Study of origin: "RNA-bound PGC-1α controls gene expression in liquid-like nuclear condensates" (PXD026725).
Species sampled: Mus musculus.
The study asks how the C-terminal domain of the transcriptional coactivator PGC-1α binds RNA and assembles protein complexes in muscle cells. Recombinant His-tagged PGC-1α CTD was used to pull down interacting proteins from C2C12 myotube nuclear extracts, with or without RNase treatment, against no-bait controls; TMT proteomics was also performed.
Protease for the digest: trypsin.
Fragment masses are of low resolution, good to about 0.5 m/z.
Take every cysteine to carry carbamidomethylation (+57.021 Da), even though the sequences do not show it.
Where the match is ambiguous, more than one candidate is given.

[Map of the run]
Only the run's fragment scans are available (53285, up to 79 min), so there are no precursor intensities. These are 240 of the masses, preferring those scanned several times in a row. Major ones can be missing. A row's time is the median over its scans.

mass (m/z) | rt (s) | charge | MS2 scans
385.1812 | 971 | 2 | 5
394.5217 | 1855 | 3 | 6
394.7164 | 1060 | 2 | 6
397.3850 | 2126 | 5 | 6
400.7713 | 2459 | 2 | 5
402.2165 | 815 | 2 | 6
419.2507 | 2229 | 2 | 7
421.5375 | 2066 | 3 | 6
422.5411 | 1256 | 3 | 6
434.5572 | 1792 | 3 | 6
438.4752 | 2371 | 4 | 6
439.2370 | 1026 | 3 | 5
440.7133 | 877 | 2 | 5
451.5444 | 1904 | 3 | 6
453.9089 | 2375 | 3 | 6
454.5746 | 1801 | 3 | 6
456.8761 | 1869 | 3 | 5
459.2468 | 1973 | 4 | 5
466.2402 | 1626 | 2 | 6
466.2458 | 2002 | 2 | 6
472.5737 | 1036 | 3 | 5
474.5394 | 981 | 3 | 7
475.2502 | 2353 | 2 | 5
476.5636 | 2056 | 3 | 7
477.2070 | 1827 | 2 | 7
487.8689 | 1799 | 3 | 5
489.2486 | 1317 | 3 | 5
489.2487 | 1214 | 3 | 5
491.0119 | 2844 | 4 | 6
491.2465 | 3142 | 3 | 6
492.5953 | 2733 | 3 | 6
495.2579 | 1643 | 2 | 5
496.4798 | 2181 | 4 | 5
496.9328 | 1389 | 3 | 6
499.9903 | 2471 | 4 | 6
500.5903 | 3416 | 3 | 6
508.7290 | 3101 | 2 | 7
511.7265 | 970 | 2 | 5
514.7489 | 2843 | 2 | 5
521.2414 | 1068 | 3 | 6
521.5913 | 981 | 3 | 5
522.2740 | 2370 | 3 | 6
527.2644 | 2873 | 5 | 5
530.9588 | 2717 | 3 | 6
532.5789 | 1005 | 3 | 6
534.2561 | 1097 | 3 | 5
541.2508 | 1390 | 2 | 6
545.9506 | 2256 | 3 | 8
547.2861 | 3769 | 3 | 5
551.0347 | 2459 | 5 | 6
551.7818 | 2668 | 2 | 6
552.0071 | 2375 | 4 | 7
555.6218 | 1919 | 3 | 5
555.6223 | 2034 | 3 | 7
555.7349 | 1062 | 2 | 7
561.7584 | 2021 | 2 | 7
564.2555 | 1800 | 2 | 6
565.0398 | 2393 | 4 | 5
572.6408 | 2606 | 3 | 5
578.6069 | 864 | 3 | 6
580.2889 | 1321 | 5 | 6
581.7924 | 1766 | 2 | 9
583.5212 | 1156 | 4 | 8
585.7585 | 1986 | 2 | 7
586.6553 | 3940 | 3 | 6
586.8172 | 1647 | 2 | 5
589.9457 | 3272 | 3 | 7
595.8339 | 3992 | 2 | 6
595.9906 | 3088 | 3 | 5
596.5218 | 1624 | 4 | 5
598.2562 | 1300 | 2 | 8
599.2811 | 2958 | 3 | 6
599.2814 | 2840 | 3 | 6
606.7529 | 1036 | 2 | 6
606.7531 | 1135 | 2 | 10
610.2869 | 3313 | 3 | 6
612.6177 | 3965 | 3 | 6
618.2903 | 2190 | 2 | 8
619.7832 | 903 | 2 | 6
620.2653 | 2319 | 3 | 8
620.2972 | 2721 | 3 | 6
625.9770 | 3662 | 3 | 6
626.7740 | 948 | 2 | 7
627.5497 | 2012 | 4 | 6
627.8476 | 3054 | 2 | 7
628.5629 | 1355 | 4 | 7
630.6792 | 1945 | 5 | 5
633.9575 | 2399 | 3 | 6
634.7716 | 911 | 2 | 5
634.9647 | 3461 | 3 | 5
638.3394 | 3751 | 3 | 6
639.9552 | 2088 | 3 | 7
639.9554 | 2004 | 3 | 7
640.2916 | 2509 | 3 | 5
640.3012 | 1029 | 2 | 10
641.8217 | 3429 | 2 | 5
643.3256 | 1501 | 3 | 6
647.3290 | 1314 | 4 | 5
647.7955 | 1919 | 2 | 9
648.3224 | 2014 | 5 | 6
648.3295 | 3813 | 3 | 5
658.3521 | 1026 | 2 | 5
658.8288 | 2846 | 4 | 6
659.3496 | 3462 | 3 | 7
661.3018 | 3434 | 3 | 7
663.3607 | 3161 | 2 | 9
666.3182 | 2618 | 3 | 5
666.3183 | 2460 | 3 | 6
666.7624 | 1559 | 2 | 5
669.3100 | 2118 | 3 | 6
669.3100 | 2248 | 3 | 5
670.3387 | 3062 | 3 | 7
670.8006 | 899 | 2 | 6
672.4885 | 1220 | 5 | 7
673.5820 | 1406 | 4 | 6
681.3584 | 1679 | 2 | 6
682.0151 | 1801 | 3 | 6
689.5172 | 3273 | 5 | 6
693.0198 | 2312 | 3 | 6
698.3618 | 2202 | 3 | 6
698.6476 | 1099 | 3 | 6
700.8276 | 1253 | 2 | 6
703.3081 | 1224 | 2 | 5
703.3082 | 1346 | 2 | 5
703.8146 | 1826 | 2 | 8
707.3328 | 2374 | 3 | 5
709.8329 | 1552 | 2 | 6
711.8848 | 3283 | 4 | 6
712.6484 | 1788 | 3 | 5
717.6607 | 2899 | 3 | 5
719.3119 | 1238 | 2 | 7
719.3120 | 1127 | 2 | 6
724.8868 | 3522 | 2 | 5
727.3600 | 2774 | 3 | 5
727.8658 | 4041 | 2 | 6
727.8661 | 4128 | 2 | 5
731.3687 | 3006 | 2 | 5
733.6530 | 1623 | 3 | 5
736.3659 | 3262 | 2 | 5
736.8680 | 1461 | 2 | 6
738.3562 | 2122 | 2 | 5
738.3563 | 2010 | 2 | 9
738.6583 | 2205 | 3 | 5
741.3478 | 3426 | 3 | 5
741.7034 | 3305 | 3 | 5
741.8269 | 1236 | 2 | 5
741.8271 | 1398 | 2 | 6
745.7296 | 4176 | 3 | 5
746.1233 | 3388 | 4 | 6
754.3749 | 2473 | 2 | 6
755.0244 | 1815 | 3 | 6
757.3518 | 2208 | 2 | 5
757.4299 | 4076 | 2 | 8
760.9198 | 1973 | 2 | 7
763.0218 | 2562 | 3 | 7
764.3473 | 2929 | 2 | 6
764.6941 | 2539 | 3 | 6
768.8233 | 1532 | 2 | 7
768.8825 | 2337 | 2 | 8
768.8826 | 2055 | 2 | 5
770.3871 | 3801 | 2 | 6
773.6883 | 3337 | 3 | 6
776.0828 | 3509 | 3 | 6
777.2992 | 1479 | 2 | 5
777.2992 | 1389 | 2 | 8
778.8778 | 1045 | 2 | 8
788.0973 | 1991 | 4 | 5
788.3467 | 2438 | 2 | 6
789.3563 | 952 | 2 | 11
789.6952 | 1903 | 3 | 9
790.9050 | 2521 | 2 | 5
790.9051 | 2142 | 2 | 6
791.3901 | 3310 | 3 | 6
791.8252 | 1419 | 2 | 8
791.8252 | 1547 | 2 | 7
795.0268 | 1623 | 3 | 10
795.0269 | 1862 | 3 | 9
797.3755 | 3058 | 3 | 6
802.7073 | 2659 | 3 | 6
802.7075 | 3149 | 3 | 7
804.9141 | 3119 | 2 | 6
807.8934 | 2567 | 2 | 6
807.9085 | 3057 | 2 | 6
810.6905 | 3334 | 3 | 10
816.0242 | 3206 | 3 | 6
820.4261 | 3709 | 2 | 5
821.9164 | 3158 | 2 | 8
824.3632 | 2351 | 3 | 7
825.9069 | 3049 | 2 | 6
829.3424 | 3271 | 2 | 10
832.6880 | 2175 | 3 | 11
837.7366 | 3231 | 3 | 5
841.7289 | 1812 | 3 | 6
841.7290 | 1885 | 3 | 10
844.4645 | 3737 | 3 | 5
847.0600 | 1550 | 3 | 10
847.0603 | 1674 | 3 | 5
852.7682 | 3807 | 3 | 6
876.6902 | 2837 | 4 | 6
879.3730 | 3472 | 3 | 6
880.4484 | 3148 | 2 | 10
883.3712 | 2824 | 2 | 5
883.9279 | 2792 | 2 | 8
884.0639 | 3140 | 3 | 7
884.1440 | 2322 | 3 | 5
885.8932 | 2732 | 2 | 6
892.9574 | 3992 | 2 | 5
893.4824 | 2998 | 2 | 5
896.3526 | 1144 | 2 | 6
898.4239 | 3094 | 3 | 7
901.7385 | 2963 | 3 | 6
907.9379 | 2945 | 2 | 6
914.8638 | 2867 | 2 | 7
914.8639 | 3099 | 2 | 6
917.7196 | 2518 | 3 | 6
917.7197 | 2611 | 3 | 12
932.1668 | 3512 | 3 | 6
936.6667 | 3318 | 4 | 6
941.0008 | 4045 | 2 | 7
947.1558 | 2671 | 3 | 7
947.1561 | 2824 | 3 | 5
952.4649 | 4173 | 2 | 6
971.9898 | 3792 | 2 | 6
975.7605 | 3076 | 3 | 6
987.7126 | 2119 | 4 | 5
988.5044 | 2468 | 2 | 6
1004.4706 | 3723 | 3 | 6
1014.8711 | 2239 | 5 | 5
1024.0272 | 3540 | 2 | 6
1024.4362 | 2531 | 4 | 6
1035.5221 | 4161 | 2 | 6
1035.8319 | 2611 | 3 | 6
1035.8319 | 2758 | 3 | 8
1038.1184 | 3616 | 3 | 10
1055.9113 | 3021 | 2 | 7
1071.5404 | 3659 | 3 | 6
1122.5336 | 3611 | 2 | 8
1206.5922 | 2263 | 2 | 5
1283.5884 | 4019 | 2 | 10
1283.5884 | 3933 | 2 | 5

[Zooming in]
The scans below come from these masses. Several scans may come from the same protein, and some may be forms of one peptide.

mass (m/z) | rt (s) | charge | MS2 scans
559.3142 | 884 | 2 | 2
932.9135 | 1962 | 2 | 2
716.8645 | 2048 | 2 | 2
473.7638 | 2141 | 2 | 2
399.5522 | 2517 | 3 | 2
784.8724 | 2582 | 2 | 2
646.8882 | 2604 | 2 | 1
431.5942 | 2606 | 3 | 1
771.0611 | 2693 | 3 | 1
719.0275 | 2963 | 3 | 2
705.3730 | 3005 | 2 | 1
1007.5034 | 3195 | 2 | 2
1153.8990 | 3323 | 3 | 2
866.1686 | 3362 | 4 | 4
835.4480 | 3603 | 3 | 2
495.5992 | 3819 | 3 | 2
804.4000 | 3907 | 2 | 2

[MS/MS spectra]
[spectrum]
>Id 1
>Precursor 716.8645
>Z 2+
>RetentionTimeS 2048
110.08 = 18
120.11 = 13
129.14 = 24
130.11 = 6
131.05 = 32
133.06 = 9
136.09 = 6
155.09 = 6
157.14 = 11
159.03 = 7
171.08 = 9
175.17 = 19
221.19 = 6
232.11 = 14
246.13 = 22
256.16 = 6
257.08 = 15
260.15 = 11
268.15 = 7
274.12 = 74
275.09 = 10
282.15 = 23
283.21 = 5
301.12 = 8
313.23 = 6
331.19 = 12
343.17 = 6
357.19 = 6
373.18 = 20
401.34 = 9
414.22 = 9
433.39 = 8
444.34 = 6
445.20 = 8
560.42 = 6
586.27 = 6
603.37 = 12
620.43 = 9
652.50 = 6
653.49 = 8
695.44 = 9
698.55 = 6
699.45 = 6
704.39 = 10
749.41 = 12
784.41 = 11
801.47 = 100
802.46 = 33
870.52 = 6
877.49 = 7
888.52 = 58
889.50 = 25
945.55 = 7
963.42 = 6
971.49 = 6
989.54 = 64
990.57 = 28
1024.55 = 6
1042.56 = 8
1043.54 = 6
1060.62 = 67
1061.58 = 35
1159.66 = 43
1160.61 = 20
Peptide call: SGKLGEQCEAVVR
Probability: 98%
Assigned peaks: y1-18 = 157.14, y1 = 175.17, b3-17 = 256.16, y2 = 274.12, y3 = 373.18, y4 = 444.34, b9-18 = 971.49, b9 = 989.54, y8 = 990.57, b10-18 = 1042.56, b10 = 1060.62, b10 isotope = 1061.58, b11 = 1159.66, y10 = 1160.61

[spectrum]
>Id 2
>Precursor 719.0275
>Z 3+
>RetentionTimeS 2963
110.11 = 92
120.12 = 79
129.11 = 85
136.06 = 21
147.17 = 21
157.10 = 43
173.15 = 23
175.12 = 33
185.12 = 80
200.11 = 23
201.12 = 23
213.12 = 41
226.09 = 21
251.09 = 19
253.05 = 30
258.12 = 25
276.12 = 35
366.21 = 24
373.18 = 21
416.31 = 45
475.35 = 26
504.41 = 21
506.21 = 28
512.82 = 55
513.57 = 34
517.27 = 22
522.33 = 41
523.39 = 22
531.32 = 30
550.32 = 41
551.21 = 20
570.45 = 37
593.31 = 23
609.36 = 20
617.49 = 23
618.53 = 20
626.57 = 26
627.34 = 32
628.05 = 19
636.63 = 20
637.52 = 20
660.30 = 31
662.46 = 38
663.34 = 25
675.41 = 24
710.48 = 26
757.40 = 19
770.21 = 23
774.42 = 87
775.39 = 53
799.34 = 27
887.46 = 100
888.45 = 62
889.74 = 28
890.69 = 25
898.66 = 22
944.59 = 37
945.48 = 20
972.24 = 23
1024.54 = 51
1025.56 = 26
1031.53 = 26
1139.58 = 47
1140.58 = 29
Peptide call: DPFQESGLHLSPTAAEAKEK
Probability: 99%
Assigned peaks: Imm-H = 110.11, Imm-F = 120.12, y1-18 = 129.11, y1 = 147.17, a2 = 185.12, b2 = 213.12, y2-18 = 258.12, y2 = 276.12, y4 = 475.35, b9(2+) = 506.21, b18(3+) = 627.34, y6 = 675.41, y15(2+) = 770.21, y17(2+) = 898.66, y9 = 944.59, y9 isotope = 945.48, y18(2+) = 972.24, y10 = 1031.53

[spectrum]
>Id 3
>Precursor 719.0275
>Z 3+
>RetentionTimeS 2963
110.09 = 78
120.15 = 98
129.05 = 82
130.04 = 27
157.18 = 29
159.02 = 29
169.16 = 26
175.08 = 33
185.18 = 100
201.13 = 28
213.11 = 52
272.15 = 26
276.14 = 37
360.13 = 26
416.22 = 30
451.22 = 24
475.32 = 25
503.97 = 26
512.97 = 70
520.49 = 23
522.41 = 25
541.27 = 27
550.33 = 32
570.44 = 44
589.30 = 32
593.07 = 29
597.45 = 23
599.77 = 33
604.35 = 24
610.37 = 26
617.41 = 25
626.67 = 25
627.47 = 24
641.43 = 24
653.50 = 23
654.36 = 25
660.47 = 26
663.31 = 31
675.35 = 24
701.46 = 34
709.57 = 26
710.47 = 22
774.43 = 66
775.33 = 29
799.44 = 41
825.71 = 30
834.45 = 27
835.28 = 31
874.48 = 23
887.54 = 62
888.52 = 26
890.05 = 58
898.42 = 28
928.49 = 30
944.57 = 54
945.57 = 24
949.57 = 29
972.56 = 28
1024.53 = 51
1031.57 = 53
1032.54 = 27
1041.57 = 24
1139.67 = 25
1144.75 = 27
Same precursor as scan 2 and at about the same time. Shared peaks include scan 2's b2, y2, y4, y6, y9, y10 and y17(2+).
Peptide call: DPFQESGLHLSPTAAEAKEK
Probability: 99%
Assigned peaks: Imm-H = 110.09, Imm-F = 120.15, y1-18 = 129.05, a2 = 185.18, b2 = 213.11, y2 = 276.14, b3 = 360.13, y4 = 475.32, b11-18(2+) = 597.45, y17(3+) = 599.77, y5 = 604.35, b5 = 617.41, y12(2+) = 641.43, y6 = 675.35, y16(2+) = 834.45, b8 = 874.48, y17(2+) = 898.42, y9 = 944.57, y9 isotope = 945.57, y10 = 1031.57, y10 isotope = 1032.54, y11 = 1144.75

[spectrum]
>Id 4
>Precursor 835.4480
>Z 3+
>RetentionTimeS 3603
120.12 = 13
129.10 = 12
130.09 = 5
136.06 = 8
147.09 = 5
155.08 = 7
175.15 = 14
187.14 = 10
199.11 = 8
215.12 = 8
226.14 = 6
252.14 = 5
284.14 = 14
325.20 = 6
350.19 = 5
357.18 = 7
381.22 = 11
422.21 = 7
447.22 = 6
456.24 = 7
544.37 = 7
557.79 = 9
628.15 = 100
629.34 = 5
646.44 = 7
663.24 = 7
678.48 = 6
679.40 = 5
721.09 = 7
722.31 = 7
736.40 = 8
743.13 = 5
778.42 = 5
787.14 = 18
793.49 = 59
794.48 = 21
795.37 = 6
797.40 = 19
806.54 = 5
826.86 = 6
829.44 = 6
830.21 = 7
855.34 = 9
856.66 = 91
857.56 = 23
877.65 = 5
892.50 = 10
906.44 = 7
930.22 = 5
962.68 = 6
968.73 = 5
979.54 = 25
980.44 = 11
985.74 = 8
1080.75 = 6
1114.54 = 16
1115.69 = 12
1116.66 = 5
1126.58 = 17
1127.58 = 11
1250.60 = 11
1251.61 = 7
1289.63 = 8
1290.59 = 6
Peptide call: DVIPRPDPGTSDLREPLPVQFR
Probability: 90%
Assigned peaks: Imm-F = 120.12, y1 = 175.15, a2 = 187.14, b2 = 215.12, y10(2+) = 628.15, y5 = 646.44, b6 = 678.48, b7 = 793.49, b7 isotope = 794.48, y21(3+) = 797.40, y7 or y15(2+) = 856.66, b17(2+) = 930.22, y17(2+) = 962.68, y8 = 985.74, b12 = 1250.60, b12 isotope = 1251.61

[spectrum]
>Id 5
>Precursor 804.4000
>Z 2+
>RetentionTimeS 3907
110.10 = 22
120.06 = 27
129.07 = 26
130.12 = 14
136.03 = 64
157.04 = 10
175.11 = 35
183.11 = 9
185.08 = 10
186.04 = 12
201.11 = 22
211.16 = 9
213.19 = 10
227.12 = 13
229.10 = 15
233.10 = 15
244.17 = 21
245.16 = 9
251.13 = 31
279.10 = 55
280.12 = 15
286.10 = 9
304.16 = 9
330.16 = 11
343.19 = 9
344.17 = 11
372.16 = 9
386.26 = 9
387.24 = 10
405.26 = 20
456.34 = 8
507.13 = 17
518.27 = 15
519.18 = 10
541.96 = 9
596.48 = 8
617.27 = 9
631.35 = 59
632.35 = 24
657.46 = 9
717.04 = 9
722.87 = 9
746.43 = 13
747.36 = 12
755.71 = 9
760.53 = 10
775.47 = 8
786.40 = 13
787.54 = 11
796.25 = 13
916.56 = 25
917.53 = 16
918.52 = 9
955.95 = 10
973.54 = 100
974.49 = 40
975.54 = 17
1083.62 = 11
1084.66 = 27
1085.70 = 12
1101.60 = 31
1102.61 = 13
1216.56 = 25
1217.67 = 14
Peptide call: YDLDQGLGDLLTER
Probability: 99%
Assigned peaks: y1-18 = 157.04, y1 = 175.11, a2 = 251.13, b2 = 279.10, y2-18 = 286.10, y2 = 304.16, y3-18 = 387.24, y3 = 405.26, b4 = 507.13, y4 = 518.27, b5-18 = 617.27, y5 = 631.35, y5 isotope = 632.35, y13(2+) = 722.87, y6 = 746.43, y7-17 = 786.40, y8 = 916.56, y8 isotope = 917.53, y9 = 973.54, y9 isotope = 974.49, y10-18 = 1083.62, y10 = 1101.60, y10 isotope = 1102.61, y11 = 1216.56, y11 isotope = 1217.67

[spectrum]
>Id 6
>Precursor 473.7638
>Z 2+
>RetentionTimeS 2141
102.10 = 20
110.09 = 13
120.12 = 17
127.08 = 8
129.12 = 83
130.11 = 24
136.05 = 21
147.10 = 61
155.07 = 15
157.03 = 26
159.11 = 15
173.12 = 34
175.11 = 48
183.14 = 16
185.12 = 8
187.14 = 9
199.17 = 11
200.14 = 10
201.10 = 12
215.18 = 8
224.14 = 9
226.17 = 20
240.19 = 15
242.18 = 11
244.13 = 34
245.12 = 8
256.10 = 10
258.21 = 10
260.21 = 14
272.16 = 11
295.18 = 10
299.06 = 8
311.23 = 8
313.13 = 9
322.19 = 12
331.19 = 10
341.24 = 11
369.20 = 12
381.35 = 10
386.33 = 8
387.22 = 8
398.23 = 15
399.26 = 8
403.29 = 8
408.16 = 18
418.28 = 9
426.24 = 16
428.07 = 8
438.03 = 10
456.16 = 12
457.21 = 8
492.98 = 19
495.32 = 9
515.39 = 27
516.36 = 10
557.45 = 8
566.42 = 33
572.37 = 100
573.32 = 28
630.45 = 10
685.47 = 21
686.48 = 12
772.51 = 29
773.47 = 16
Peptide call: SSSLGPSALK
Probability: 99%
Assigned peaks: y1-18 = 129.12, a2 or y1 = 147.10, b2-18 = 157.03, b2 = 175.11, y2-18 = 242.18, b3-18 = 244.13, y5(2+) = 258.21, y2 = 260.21, y3 = 331.19, y4 = 418.28, y5 = 515.39, y5 isotope = 516.36, y6 = 572.37, y6 isotope = 573.32, y7 = 685.47, y7 isotope = 686.48, y8 = 772.51, y8 isotope = 773.47

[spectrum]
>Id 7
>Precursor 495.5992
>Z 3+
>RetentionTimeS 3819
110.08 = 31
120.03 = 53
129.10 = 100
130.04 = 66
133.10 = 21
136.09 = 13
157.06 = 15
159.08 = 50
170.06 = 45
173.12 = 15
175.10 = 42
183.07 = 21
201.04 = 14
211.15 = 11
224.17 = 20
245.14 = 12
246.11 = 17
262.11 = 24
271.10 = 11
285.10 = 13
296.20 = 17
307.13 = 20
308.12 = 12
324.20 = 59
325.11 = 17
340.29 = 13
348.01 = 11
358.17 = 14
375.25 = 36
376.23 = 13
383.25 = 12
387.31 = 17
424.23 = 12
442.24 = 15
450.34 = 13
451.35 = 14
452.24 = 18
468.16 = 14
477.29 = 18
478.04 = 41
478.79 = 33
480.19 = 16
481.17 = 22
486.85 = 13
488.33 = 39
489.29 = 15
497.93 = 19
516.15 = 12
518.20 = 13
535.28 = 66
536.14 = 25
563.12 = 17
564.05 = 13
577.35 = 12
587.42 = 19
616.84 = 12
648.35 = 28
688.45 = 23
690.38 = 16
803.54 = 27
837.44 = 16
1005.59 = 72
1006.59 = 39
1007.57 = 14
Peptide call: GVWHPIFLCISR
Probability: 99%
Assigned peaks: Imm-H = 110.08, Imm-F = 120.03, a2 = 129.10, b2 = 157.06, Imm-W = 159.08, y1 = 175.10, y2-17 = 245.14, y2 = 262.11, y3-17 = 358.17, y3 = 375.25, y3 isotope = 376.23, a4 = 452.24, b4 = 480.19, y4-17 = 518.20, y4 = 535.28, y4 isotope = 536.14, b5 = 577.35, y5 = 648.35, b6 = 690.38, b7 = 837.44, y8 = 1005.59, y8 isotope = 1006.59

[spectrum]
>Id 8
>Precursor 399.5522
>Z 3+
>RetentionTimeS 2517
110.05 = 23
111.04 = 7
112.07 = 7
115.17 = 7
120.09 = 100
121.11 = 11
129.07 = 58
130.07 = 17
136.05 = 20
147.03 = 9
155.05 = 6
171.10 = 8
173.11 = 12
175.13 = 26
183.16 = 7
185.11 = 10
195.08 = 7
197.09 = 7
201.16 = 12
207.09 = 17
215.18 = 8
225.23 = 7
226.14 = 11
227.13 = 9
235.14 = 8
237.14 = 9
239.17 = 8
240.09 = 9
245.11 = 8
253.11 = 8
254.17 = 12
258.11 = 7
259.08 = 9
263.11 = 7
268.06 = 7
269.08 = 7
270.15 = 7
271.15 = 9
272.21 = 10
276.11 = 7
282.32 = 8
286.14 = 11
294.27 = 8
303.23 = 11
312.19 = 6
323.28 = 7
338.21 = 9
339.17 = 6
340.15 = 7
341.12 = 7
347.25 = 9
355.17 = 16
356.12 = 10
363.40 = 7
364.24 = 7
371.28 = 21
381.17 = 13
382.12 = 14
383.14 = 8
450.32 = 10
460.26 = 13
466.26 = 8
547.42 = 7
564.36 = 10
Peptide call: EKDLFNFKR
Probability: 75%
Assigned peaks: Imm-F = 120.09, y1 = 175.13, b2 = 258.11, y2 = 303.23, b3-18 = 355.17, y3 = 450.32, y4 = 564.36

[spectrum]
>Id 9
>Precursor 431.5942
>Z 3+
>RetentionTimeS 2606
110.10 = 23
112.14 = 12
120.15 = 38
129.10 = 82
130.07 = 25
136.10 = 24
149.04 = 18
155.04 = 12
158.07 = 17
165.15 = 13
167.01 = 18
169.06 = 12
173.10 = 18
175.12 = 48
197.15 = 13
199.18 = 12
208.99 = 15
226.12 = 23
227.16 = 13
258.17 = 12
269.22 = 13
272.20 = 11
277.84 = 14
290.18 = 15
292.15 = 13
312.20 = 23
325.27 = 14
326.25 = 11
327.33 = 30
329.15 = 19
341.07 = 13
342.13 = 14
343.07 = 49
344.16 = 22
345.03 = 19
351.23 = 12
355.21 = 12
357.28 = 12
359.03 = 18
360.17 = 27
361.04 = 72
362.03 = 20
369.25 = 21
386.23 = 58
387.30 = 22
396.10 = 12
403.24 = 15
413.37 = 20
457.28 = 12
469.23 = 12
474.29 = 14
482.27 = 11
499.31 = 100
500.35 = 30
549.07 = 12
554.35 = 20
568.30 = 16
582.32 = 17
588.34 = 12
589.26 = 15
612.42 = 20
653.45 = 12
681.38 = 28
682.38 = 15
Peptide call: VPKENILLGPGR
Probability: 50%
Other contenders: VPKENIILGPGR, 50%
Assigned peaks for the first candidate: y1-17 = 158.07, y1 = 175.12, b2 = 197.15, y3-17 = 312.20, b3 = 325.27, y3 = 329.15, y4 = 386.23, y5 = 499.31, y5 isotope = 500.35, y10(2+) = 549.07, b5 = 568.30, y6 = 612.42, b6 = 681.38, b6 isotope = 682.38

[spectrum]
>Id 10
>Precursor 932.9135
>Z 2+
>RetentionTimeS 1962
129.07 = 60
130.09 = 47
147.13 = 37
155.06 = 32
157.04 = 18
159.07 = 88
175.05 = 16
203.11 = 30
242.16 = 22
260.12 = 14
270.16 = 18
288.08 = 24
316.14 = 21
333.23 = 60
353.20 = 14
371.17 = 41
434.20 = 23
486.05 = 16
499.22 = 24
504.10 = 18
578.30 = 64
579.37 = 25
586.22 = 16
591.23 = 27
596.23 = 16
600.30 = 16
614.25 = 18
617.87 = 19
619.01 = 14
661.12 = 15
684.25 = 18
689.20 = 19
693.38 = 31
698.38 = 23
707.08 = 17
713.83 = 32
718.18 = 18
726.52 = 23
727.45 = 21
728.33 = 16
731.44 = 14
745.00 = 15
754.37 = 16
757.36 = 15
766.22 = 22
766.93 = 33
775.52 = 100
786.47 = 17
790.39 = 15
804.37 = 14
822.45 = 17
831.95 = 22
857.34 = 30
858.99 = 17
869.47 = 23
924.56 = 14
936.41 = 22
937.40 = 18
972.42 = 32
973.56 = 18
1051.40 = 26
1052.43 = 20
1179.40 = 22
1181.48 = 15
Peptide call: SDLPGSEKDNEDGSTWK
Probability: 99%
Assigned peaks: y1-18 = 129.07, y1 = 147.13, Imm-W = 159.07, a2 = 175.05, b2 = 203.11, a3 = 288.08, b3 = 316.14, y2 = 333.23, y3 = 434.20, y5 = 578.30, y5 isotope = 579.37, y6 = 693.38, y12(2+) = 698.38, b15(2+) = 766.93, y14(2+) = 775.52, y7-18 = 804.37, y7 = 822.45, y15(2+) = 831.95, y8 = 936.41, y9 = 1051.40, y9 isotope = 1052.43

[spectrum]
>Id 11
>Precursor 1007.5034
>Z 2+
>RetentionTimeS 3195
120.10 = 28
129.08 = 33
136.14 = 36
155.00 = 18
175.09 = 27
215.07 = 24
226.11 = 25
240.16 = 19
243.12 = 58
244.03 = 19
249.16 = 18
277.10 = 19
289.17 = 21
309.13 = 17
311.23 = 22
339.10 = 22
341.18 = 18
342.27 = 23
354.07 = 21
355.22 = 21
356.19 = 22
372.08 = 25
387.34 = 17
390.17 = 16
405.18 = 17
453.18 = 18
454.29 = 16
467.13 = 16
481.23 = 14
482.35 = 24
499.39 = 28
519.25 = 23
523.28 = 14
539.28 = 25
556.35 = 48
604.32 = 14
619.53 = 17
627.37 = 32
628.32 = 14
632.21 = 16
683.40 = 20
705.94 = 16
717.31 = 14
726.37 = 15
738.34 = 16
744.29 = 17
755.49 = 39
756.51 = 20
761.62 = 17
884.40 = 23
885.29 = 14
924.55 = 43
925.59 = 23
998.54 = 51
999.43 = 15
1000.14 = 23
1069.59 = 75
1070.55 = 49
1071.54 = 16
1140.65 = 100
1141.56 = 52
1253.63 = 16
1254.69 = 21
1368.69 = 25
Peptide call: IEFEQNLAANEQAGPINR
Probability: 99%
Assigned peaks: Imm-F = 120.10, y1 = 175.09, a2 = 215.07, b2 = 243.12, y2 = 289.17, b3 = 390.17, y4-18 = 481.23, y4-17 = 482.35, y4 = 499.39, b4 = 519.25, y5-17 = 539.28, y5 = 556.35, y6 = 627.37, y6 isotope = 628.32, b6-17 = 744.29, y7 = 755.49, y7 isotope = 756.51, y8 = 884.40, y8 isotope = 885.29, y10 = 1069.59, y10 isotope = 1070.55, y11 = 1140.65, y11 isotope = 1141.56, y12 = 1253.63

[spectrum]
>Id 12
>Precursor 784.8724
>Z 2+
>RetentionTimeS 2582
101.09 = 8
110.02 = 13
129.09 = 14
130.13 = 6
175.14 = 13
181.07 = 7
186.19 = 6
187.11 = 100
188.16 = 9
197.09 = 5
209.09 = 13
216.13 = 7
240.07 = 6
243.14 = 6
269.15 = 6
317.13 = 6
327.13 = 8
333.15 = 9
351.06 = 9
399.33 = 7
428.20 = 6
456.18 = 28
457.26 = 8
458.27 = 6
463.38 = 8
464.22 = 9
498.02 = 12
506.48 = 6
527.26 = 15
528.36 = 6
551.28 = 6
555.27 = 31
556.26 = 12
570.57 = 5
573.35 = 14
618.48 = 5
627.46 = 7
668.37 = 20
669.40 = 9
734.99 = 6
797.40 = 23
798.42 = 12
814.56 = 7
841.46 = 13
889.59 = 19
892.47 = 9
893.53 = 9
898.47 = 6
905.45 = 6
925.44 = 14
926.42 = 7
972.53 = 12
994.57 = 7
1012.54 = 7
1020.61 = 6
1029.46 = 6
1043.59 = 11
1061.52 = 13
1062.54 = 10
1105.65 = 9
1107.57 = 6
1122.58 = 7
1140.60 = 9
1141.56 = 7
Peptide call: SCAHVLEQSQLEPA
Probability: 99%
Assigned peaks: Imm-H = 110.02, y2 = 187.11, a4 = 428.20, b4 = 456.18, b4 isotope = 457.26, a5 = 527.26, b5 = 555.27, b5 isotope = 556.26, b6 = 668.37, b6 isotope = 669.40, b7 = 797.40, b7 isotope = 798.42, b8 = 925.44, b8 isotope = 926.42, b9-18 = 994.57, b9 = 1012.54, b10-18 = 1122.58, b10 = 1140.60, b10 isotope = 1141.56

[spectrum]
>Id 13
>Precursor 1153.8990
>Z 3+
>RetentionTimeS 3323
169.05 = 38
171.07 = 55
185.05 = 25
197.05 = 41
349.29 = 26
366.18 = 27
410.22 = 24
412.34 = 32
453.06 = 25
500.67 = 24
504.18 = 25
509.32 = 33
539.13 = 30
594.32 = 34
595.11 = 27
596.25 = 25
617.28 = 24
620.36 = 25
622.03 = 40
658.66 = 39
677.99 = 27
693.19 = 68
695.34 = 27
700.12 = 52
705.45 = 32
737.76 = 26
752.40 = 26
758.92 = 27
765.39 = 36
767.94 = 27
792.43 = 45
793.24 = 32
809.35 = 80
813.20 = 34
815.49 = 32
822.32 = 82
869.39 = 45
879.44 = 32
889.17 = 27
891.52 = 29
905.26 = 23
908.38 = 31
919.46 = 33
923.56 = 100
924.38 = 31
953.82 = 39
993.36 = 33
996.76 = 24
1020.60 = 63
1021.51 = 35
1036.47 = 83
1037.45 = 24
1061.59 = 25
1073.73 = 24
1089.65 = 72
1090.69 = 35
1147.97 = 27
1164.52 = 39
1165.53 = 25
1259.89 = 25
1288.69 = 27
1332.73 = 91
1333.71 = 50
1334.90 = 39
Peptide call: VVPTEEHVEGPLPSPVTNGTSPAQLNGGSVCSSR
Probability: 90%
Assigned peaks: a2 = 171.07, y3 = 349.29, y4 = 509.32, b13(2+) = 693.19, y6 = 695.34, y7 = 752.40, b7 = 792.43, y8 = 809.35, b8 = 891.52, y9 = 923.56, y9 isotope = 924.38, b9 = 1020.60, b9 isotope = 1021.51, y10 = 1036.47, y10 isotope = 1037.45, p-18(3+) = 1147.97, y11 = 1164.52, y11 isotope = 1165.53, y13 = 1332.73, y13 isotope = 1333.71

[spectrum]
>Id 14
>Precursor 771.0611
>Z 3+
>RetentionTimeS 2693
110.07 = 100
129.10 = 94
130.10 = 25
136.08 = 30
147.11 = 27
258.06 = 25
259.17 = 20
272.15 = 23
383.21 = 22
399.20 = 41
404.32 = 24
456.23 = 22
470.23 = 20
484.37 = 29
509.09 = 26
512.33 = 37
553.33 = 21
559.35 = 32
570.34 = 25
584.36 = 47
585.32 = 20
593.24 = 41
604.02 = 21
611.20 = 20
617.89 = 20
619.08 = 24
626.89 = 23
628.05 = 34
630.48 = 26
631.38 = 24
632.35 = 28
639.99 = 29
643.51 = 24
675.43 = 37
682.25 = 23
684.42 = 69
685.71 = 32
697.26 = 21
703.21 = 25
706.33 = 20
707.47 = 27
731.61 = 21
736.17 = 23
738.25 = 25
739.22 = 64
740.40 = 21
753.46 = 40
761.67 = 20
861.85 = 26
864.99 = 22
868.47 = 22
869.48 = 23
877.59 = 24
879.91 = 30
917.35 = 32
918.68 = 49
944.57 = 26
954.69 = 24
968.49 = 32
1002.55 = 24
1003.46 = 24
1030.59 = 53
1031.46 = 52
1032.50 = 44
Against scan 2, the neutral mass is about 156.10 Da heavier. Recurring here: that scan's y1, y6 and y9. Moved by the same mass, divided by the ion's charge: scan 2's b9(2+) to 584.36 (b10(2+) here).
Peptide call: RDPFQESGLHLSPTAAEAKEK
Probability: 99%
Assigned peaks: Imm-H = 110.07, a1 or y1-18 = 129.10, y1 = 147.11, y2-18 = 258.06, b2 = 272.15, y3 = 404.32, b10(2+) = 584.36, y6 = 675.43, b12(2+) = 684.42, b8 = 917.35, y9 = 944.57, b18(2+) = 954.69, b9 = 1030.59

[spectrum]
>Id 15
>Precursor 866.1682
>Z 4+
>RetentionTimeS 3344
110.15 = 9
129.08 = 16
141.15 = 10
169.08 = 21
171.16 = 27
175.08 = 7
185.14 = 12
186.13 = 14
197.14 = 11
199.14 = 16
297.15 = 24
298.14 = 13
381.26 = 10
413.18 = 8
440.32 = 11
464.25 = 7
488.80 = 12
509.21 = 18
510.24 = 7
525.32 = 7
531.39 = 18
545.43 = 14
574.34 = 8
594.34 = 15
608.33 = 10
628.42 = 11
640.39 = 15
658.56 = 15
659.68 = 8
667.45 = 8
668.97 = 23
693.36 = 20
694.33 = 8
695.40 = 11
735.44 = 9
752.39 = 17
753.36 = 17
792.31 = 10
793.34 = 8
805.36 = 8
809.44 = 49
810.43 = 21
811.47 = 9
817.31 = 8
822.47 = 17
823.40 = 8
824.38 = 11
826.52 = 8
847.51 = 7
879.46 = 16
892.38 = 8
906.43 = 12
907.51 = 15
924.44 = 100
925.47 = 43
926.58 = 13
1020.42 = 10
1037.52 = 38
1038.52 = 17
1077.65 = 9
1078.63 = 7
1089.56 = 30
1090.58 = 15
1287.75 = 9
Peptide call: VVPTEEHVEGPLPSPVTNGTSPAQLN(deam)GGSVCSSR with an M+1 precursor
Probability: 90%
Assigned peaks: Imm-H = 110.15, a2 = 171.16, b2 = 199.14, y4 = 509.21, y4 isotope = 510.24, y5 = 608.33, y13(2+) = 667.45, y6 = 695.40, y7-17 = 735.44, y7 = 752.39, b7 or y8-17 = 792.31, y8 = 809.44, y8 isotope = 810.43, y9-18 = 906.43, y9 = 924.44, y9 isotope = 925.47, b9 or y10-17 = 1020.42, y10 = 1037.52, y10 isotope = 1038.52, b10 = 1077.65, b12 = 1287.75

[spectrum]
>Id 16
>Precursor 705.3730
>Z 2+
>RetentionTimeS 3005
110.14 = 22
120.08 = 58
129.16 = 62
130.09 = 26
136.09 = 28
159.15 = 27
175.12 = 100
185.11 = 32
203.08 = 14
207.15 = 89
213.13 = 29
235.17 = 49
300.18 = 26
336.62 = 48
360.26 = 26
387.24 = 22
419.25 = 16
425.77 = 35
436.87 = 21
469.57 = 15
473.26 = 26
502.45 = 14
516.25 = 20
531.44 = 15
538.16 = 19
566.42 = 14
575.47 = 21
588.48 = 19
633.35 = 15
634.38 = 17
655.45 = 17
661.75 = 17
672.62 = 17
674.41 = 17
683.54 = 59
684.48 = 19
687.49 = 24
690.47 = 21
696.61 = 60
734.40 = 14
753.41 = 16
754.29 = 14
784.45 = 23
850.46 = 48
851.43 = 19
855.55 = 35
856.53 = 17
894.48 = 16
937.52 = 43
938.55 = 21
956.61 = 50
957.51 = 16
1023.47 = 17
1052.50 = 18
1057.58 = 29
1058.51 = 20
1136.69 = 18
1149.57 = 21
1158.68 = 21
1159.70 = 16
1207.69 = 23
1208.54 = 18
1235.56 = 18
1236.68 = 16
Peptide call: KPAEDLPVSSNPR
Probability: 40%
Assigned peaks: y1 = 175.12, b8(2+) = 425.77, y4 = 473.26, p-18(2+) = 696.61, b7-17 = 734.40, b8 = 850.46, b9 = 937.52, b9 isotope = 938.55, b12 = 1235.56, b12 isotope = 1236.68

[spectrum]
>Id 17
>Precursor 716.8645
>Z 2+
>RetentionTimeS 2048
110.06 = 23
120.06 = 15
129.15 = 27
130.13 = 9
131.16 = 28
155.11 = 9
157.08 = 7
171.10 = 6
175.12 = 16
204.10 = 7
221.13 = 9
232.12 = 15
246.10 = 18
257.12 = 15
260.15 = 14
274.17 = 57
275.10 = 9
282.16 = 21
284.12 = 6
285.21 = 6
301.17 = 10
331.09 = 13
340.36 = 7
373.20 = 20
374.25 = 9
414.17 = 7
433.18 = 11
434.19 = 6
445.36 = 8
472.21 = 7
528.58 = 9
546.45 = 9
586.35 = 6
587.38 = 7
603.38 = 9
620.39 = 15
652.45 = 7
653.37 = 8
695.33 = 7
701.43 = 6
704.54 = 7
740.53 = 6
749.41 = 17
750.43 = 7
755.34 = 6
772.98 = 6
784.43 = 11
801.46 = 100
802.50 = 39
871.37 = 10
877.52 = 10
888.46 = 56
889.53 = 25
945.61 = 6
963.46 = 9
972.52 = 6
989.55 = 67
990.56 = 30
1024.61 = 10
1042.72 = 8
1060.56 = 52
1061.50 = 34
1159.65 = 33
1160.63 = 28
The same precursor as scan 1 and at about the same time. Shared peaks include that scan's b9, b10, b11, y1, y2, y3, y8 and y10.
Peptide call: SGKLGEQCEAVVR
Probability: 70%
Assigned peaks: y1-18 = 157.08, y1 = 175.12, y2 = 274.17, y3 = 373.20, b9 = 989.55, y8 = 990.56, b10 = 1060.56, b10 isotope = 1061.50, b11 = 1159.65, y10 = 1160.63

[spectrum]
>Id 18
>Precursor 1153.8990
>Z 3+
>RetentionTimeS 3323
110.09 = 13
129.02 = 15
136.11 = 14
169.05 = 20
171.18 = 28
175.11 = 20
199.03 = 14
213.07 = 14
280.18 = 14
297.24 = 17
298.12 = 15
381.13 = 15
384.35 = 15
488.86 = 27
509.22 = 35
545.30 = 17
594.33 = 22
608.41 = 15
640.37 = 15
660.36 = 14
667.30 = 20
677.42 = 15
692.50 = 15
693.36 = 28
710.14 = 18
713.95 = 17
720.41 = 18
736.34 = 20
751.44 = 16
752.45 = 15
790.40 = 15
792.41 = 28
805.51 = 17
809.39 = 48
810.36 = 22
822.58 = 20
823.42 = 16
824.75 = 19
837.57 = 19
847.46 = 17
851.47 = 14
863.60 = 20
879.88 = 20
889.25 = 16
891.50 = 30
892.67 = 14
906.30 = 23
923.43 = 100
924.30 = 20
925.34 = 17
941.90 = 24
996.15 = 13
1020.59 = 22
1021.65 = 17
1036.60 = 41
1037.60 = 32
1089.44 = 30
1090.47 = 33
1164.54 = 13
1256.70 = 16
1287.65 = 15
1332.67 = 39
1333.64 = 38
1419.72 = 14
The same precursor as scan 13 and at about the same time. Shared peaks include that scan's b9, b13(2+), y4, y8, y9, y10, y11 and y13.
Peptide call: VVPTEEHVEGPLPSPVTNGTSPAQLNGGSVCSSR
Probability: 99%
Assigned peaks: Imm-H = 110.09, a2 = 171.18, y1 = 175.11, y4 = 509.22, y5 = 608.41, b13(2+) = 693.36, b14(2+) = 736.34, b7 = 792.41, y8 = 809.39, y8 isotope = 810.36, y17-18(2+) = 837.57, b8 = 891.50, b8 isotope = 892.67, y9 = 923.43, y9 isotope = 924.30, b18(2+) = 941.90, b9 = 1020.59, b9 isotope = 1021.65, y10 = 1036.60, y10 isotope = 1037.60, y11 = 1164.54, b12 = 1287.65, y13 = 1332.67, y13 isotope = 1333.64, y14 = 1419.72

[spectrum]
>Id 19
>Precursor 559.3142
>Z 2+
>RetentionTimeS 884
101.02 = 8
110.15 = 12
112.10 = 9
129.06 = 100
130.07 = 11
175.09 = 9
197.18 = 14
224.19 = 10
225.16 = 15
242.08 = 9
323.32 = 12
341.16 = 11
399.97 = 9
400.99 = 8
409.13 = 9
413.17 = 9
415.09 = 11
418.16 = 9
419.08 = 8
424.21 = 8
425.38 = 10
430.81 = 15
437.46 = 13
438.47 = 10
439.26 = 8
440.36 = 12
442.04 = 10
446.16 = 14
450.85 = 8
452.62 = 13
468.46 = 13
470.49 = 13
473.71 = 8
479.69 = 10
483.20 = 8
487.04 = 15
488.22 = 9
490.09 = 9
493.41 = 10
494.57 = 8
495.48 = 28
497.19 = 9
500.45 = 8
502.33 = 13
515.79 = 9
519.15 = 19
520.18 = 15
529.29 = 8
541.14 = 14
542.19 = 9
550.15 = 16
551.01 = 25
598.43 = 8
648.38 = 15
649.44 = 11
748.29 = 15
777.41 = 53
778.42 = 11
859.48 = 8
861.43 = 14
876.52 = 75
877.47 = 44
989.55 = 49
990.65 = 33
Peptide call: KLVEESREK
Probability: 99%
Assigned peaks: y1-18 = 129.06, b2-18 = 224.19, b2-17 = 225.16, b2 = 242.08, b3-18 = 323.32, b3 = 341.16, y8(2+) = 495.48, y4-17 = 502.33, y5 = 648.38, y6 = 777.41, y6 isotope = 778.42, y7-17 = 859.48, y7 = 876.52, y7 isotope = 877.47, y8 = 989.55, y8 isotope = 990.65

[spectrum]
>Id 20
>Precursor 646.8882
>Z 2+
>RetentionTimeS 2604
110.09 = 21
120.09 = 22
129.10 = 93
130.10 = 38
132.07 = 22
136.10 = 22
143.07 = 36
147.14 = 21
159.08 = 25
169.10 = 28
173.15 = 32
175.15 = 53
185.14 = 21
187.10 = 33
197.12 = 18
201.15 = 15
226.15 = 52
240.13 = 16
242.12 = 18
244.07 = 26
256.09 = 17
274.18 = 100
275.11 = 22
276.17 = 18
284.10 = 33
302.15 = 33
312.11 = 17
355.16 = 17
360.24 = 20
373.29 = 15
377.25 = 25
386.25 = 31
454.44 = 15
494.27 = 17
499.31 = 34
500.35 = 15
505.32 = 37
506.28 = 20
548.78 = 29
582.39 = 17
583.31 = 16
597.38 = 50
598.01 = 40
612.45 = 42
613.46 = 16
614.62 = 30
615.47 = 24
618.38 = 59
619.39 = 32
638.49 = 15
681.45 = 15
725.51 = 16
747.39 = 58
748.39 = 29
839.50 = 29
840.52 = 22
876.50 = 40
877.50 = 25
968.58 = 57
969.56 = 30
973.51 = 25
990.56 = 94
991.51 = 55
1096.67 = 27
Peptide call: VPKENILLGPGR
Probability: 50%
Other contenders: VPKENIILGPGR, 50%
Assigned peaks for the first candidate: a2 = 169.10, y1 = 175.15, b2 = 197.12, y3-17 = 312.11, y4 = 386.25, b4 or b8(2+) = 454.44, y5 = 499.31, y5 isotope = 500.35, y10(2+) = 548.78, y11(2+) = 597.38, y6 = 612.45, y6 isotope = 613.46, b6 = 681.45, y7 = 725.51, y8 = 839.50, y9 = 968.58, y9 isotope = 969.56, y10 = 1096.67

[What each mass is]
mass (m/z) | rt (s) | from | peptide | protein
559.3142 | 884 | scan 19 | KLVEESREK | Rsu1
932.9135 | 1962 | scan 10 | SDLPGSEKDNEDGSTWK | Nherf2
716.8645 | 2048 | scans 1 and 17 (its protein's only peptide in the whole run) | SGKLGEQCEAVVR | Ints7 (rests on one peptide)
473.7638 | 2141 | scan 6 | SSSLGPSALK | Kin
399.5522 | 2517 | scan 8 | EKDLFNFKR (uncertain) | Rnf20, if the peptide is right
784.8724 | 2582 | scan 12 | SCAHVLEQSQLEPA | Adamtsl4
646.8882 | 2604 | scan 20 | VPKENILLGPGR (I or L uncertain) | Acad10
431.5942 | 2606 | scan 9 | VPKENILLGPGR (I or L uncertain) | Acad10
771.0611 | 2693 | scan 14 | RDPFQESGLHLSPTAAEAKEK | Nherf2
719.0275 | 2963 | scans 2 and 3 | DPFQESGLHLSPTAAEAKEK | Nherf2
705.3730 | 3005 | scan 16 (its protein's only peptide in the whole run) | KPAEDLPVSSNPR (only a guess) | Garin5b, if the peptide is right (rests on one peptide)
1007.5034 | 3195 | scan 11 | IEFEQNLAANEQAGPINR | Rnf40
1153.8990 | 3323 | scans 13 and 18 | VVPTEEHVEGPLPSPVTNGTSPAQLNGGSVCSSR | Nherf2
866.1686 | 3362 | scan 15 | VVPTEEHVEGPLPSPVTNGTSPAQLN(deam)GGSVCSSR with an M+1 precursor | Nherf2
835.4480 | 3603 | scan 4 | DVIPRPDPGTSDLREPLPVQFR | Rnf40
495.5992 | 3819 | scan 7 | GVWHPIFLCISR | Adamtsl4
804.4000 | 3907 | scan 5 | YDLDQGLGDLLTER | Rnf20

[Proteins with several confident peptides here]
- Scans 2, 3, 10, 13, 14, 15 and 18: 4 peptides of Na(+)/H(+) exchange regulatory cofactor NHE-RF2 (Nherf2, Q9JHL1). These scans cover residues 241-312 of its 337 residues.
- Scans 4 and 11: 2 peptides of E3 ubiquitin-protein ligase BRE1B (Rnf40, Q3U319). These scans cover residues 134-155 and 464-481 of its 1001 residues.
- Scans 7 and 12: 2 peptides of ADAMTS-like protein 4 (Adamtsl4, Q80T21). These scans cover residues 647-658 and 1023-1036 of its 1036 residues.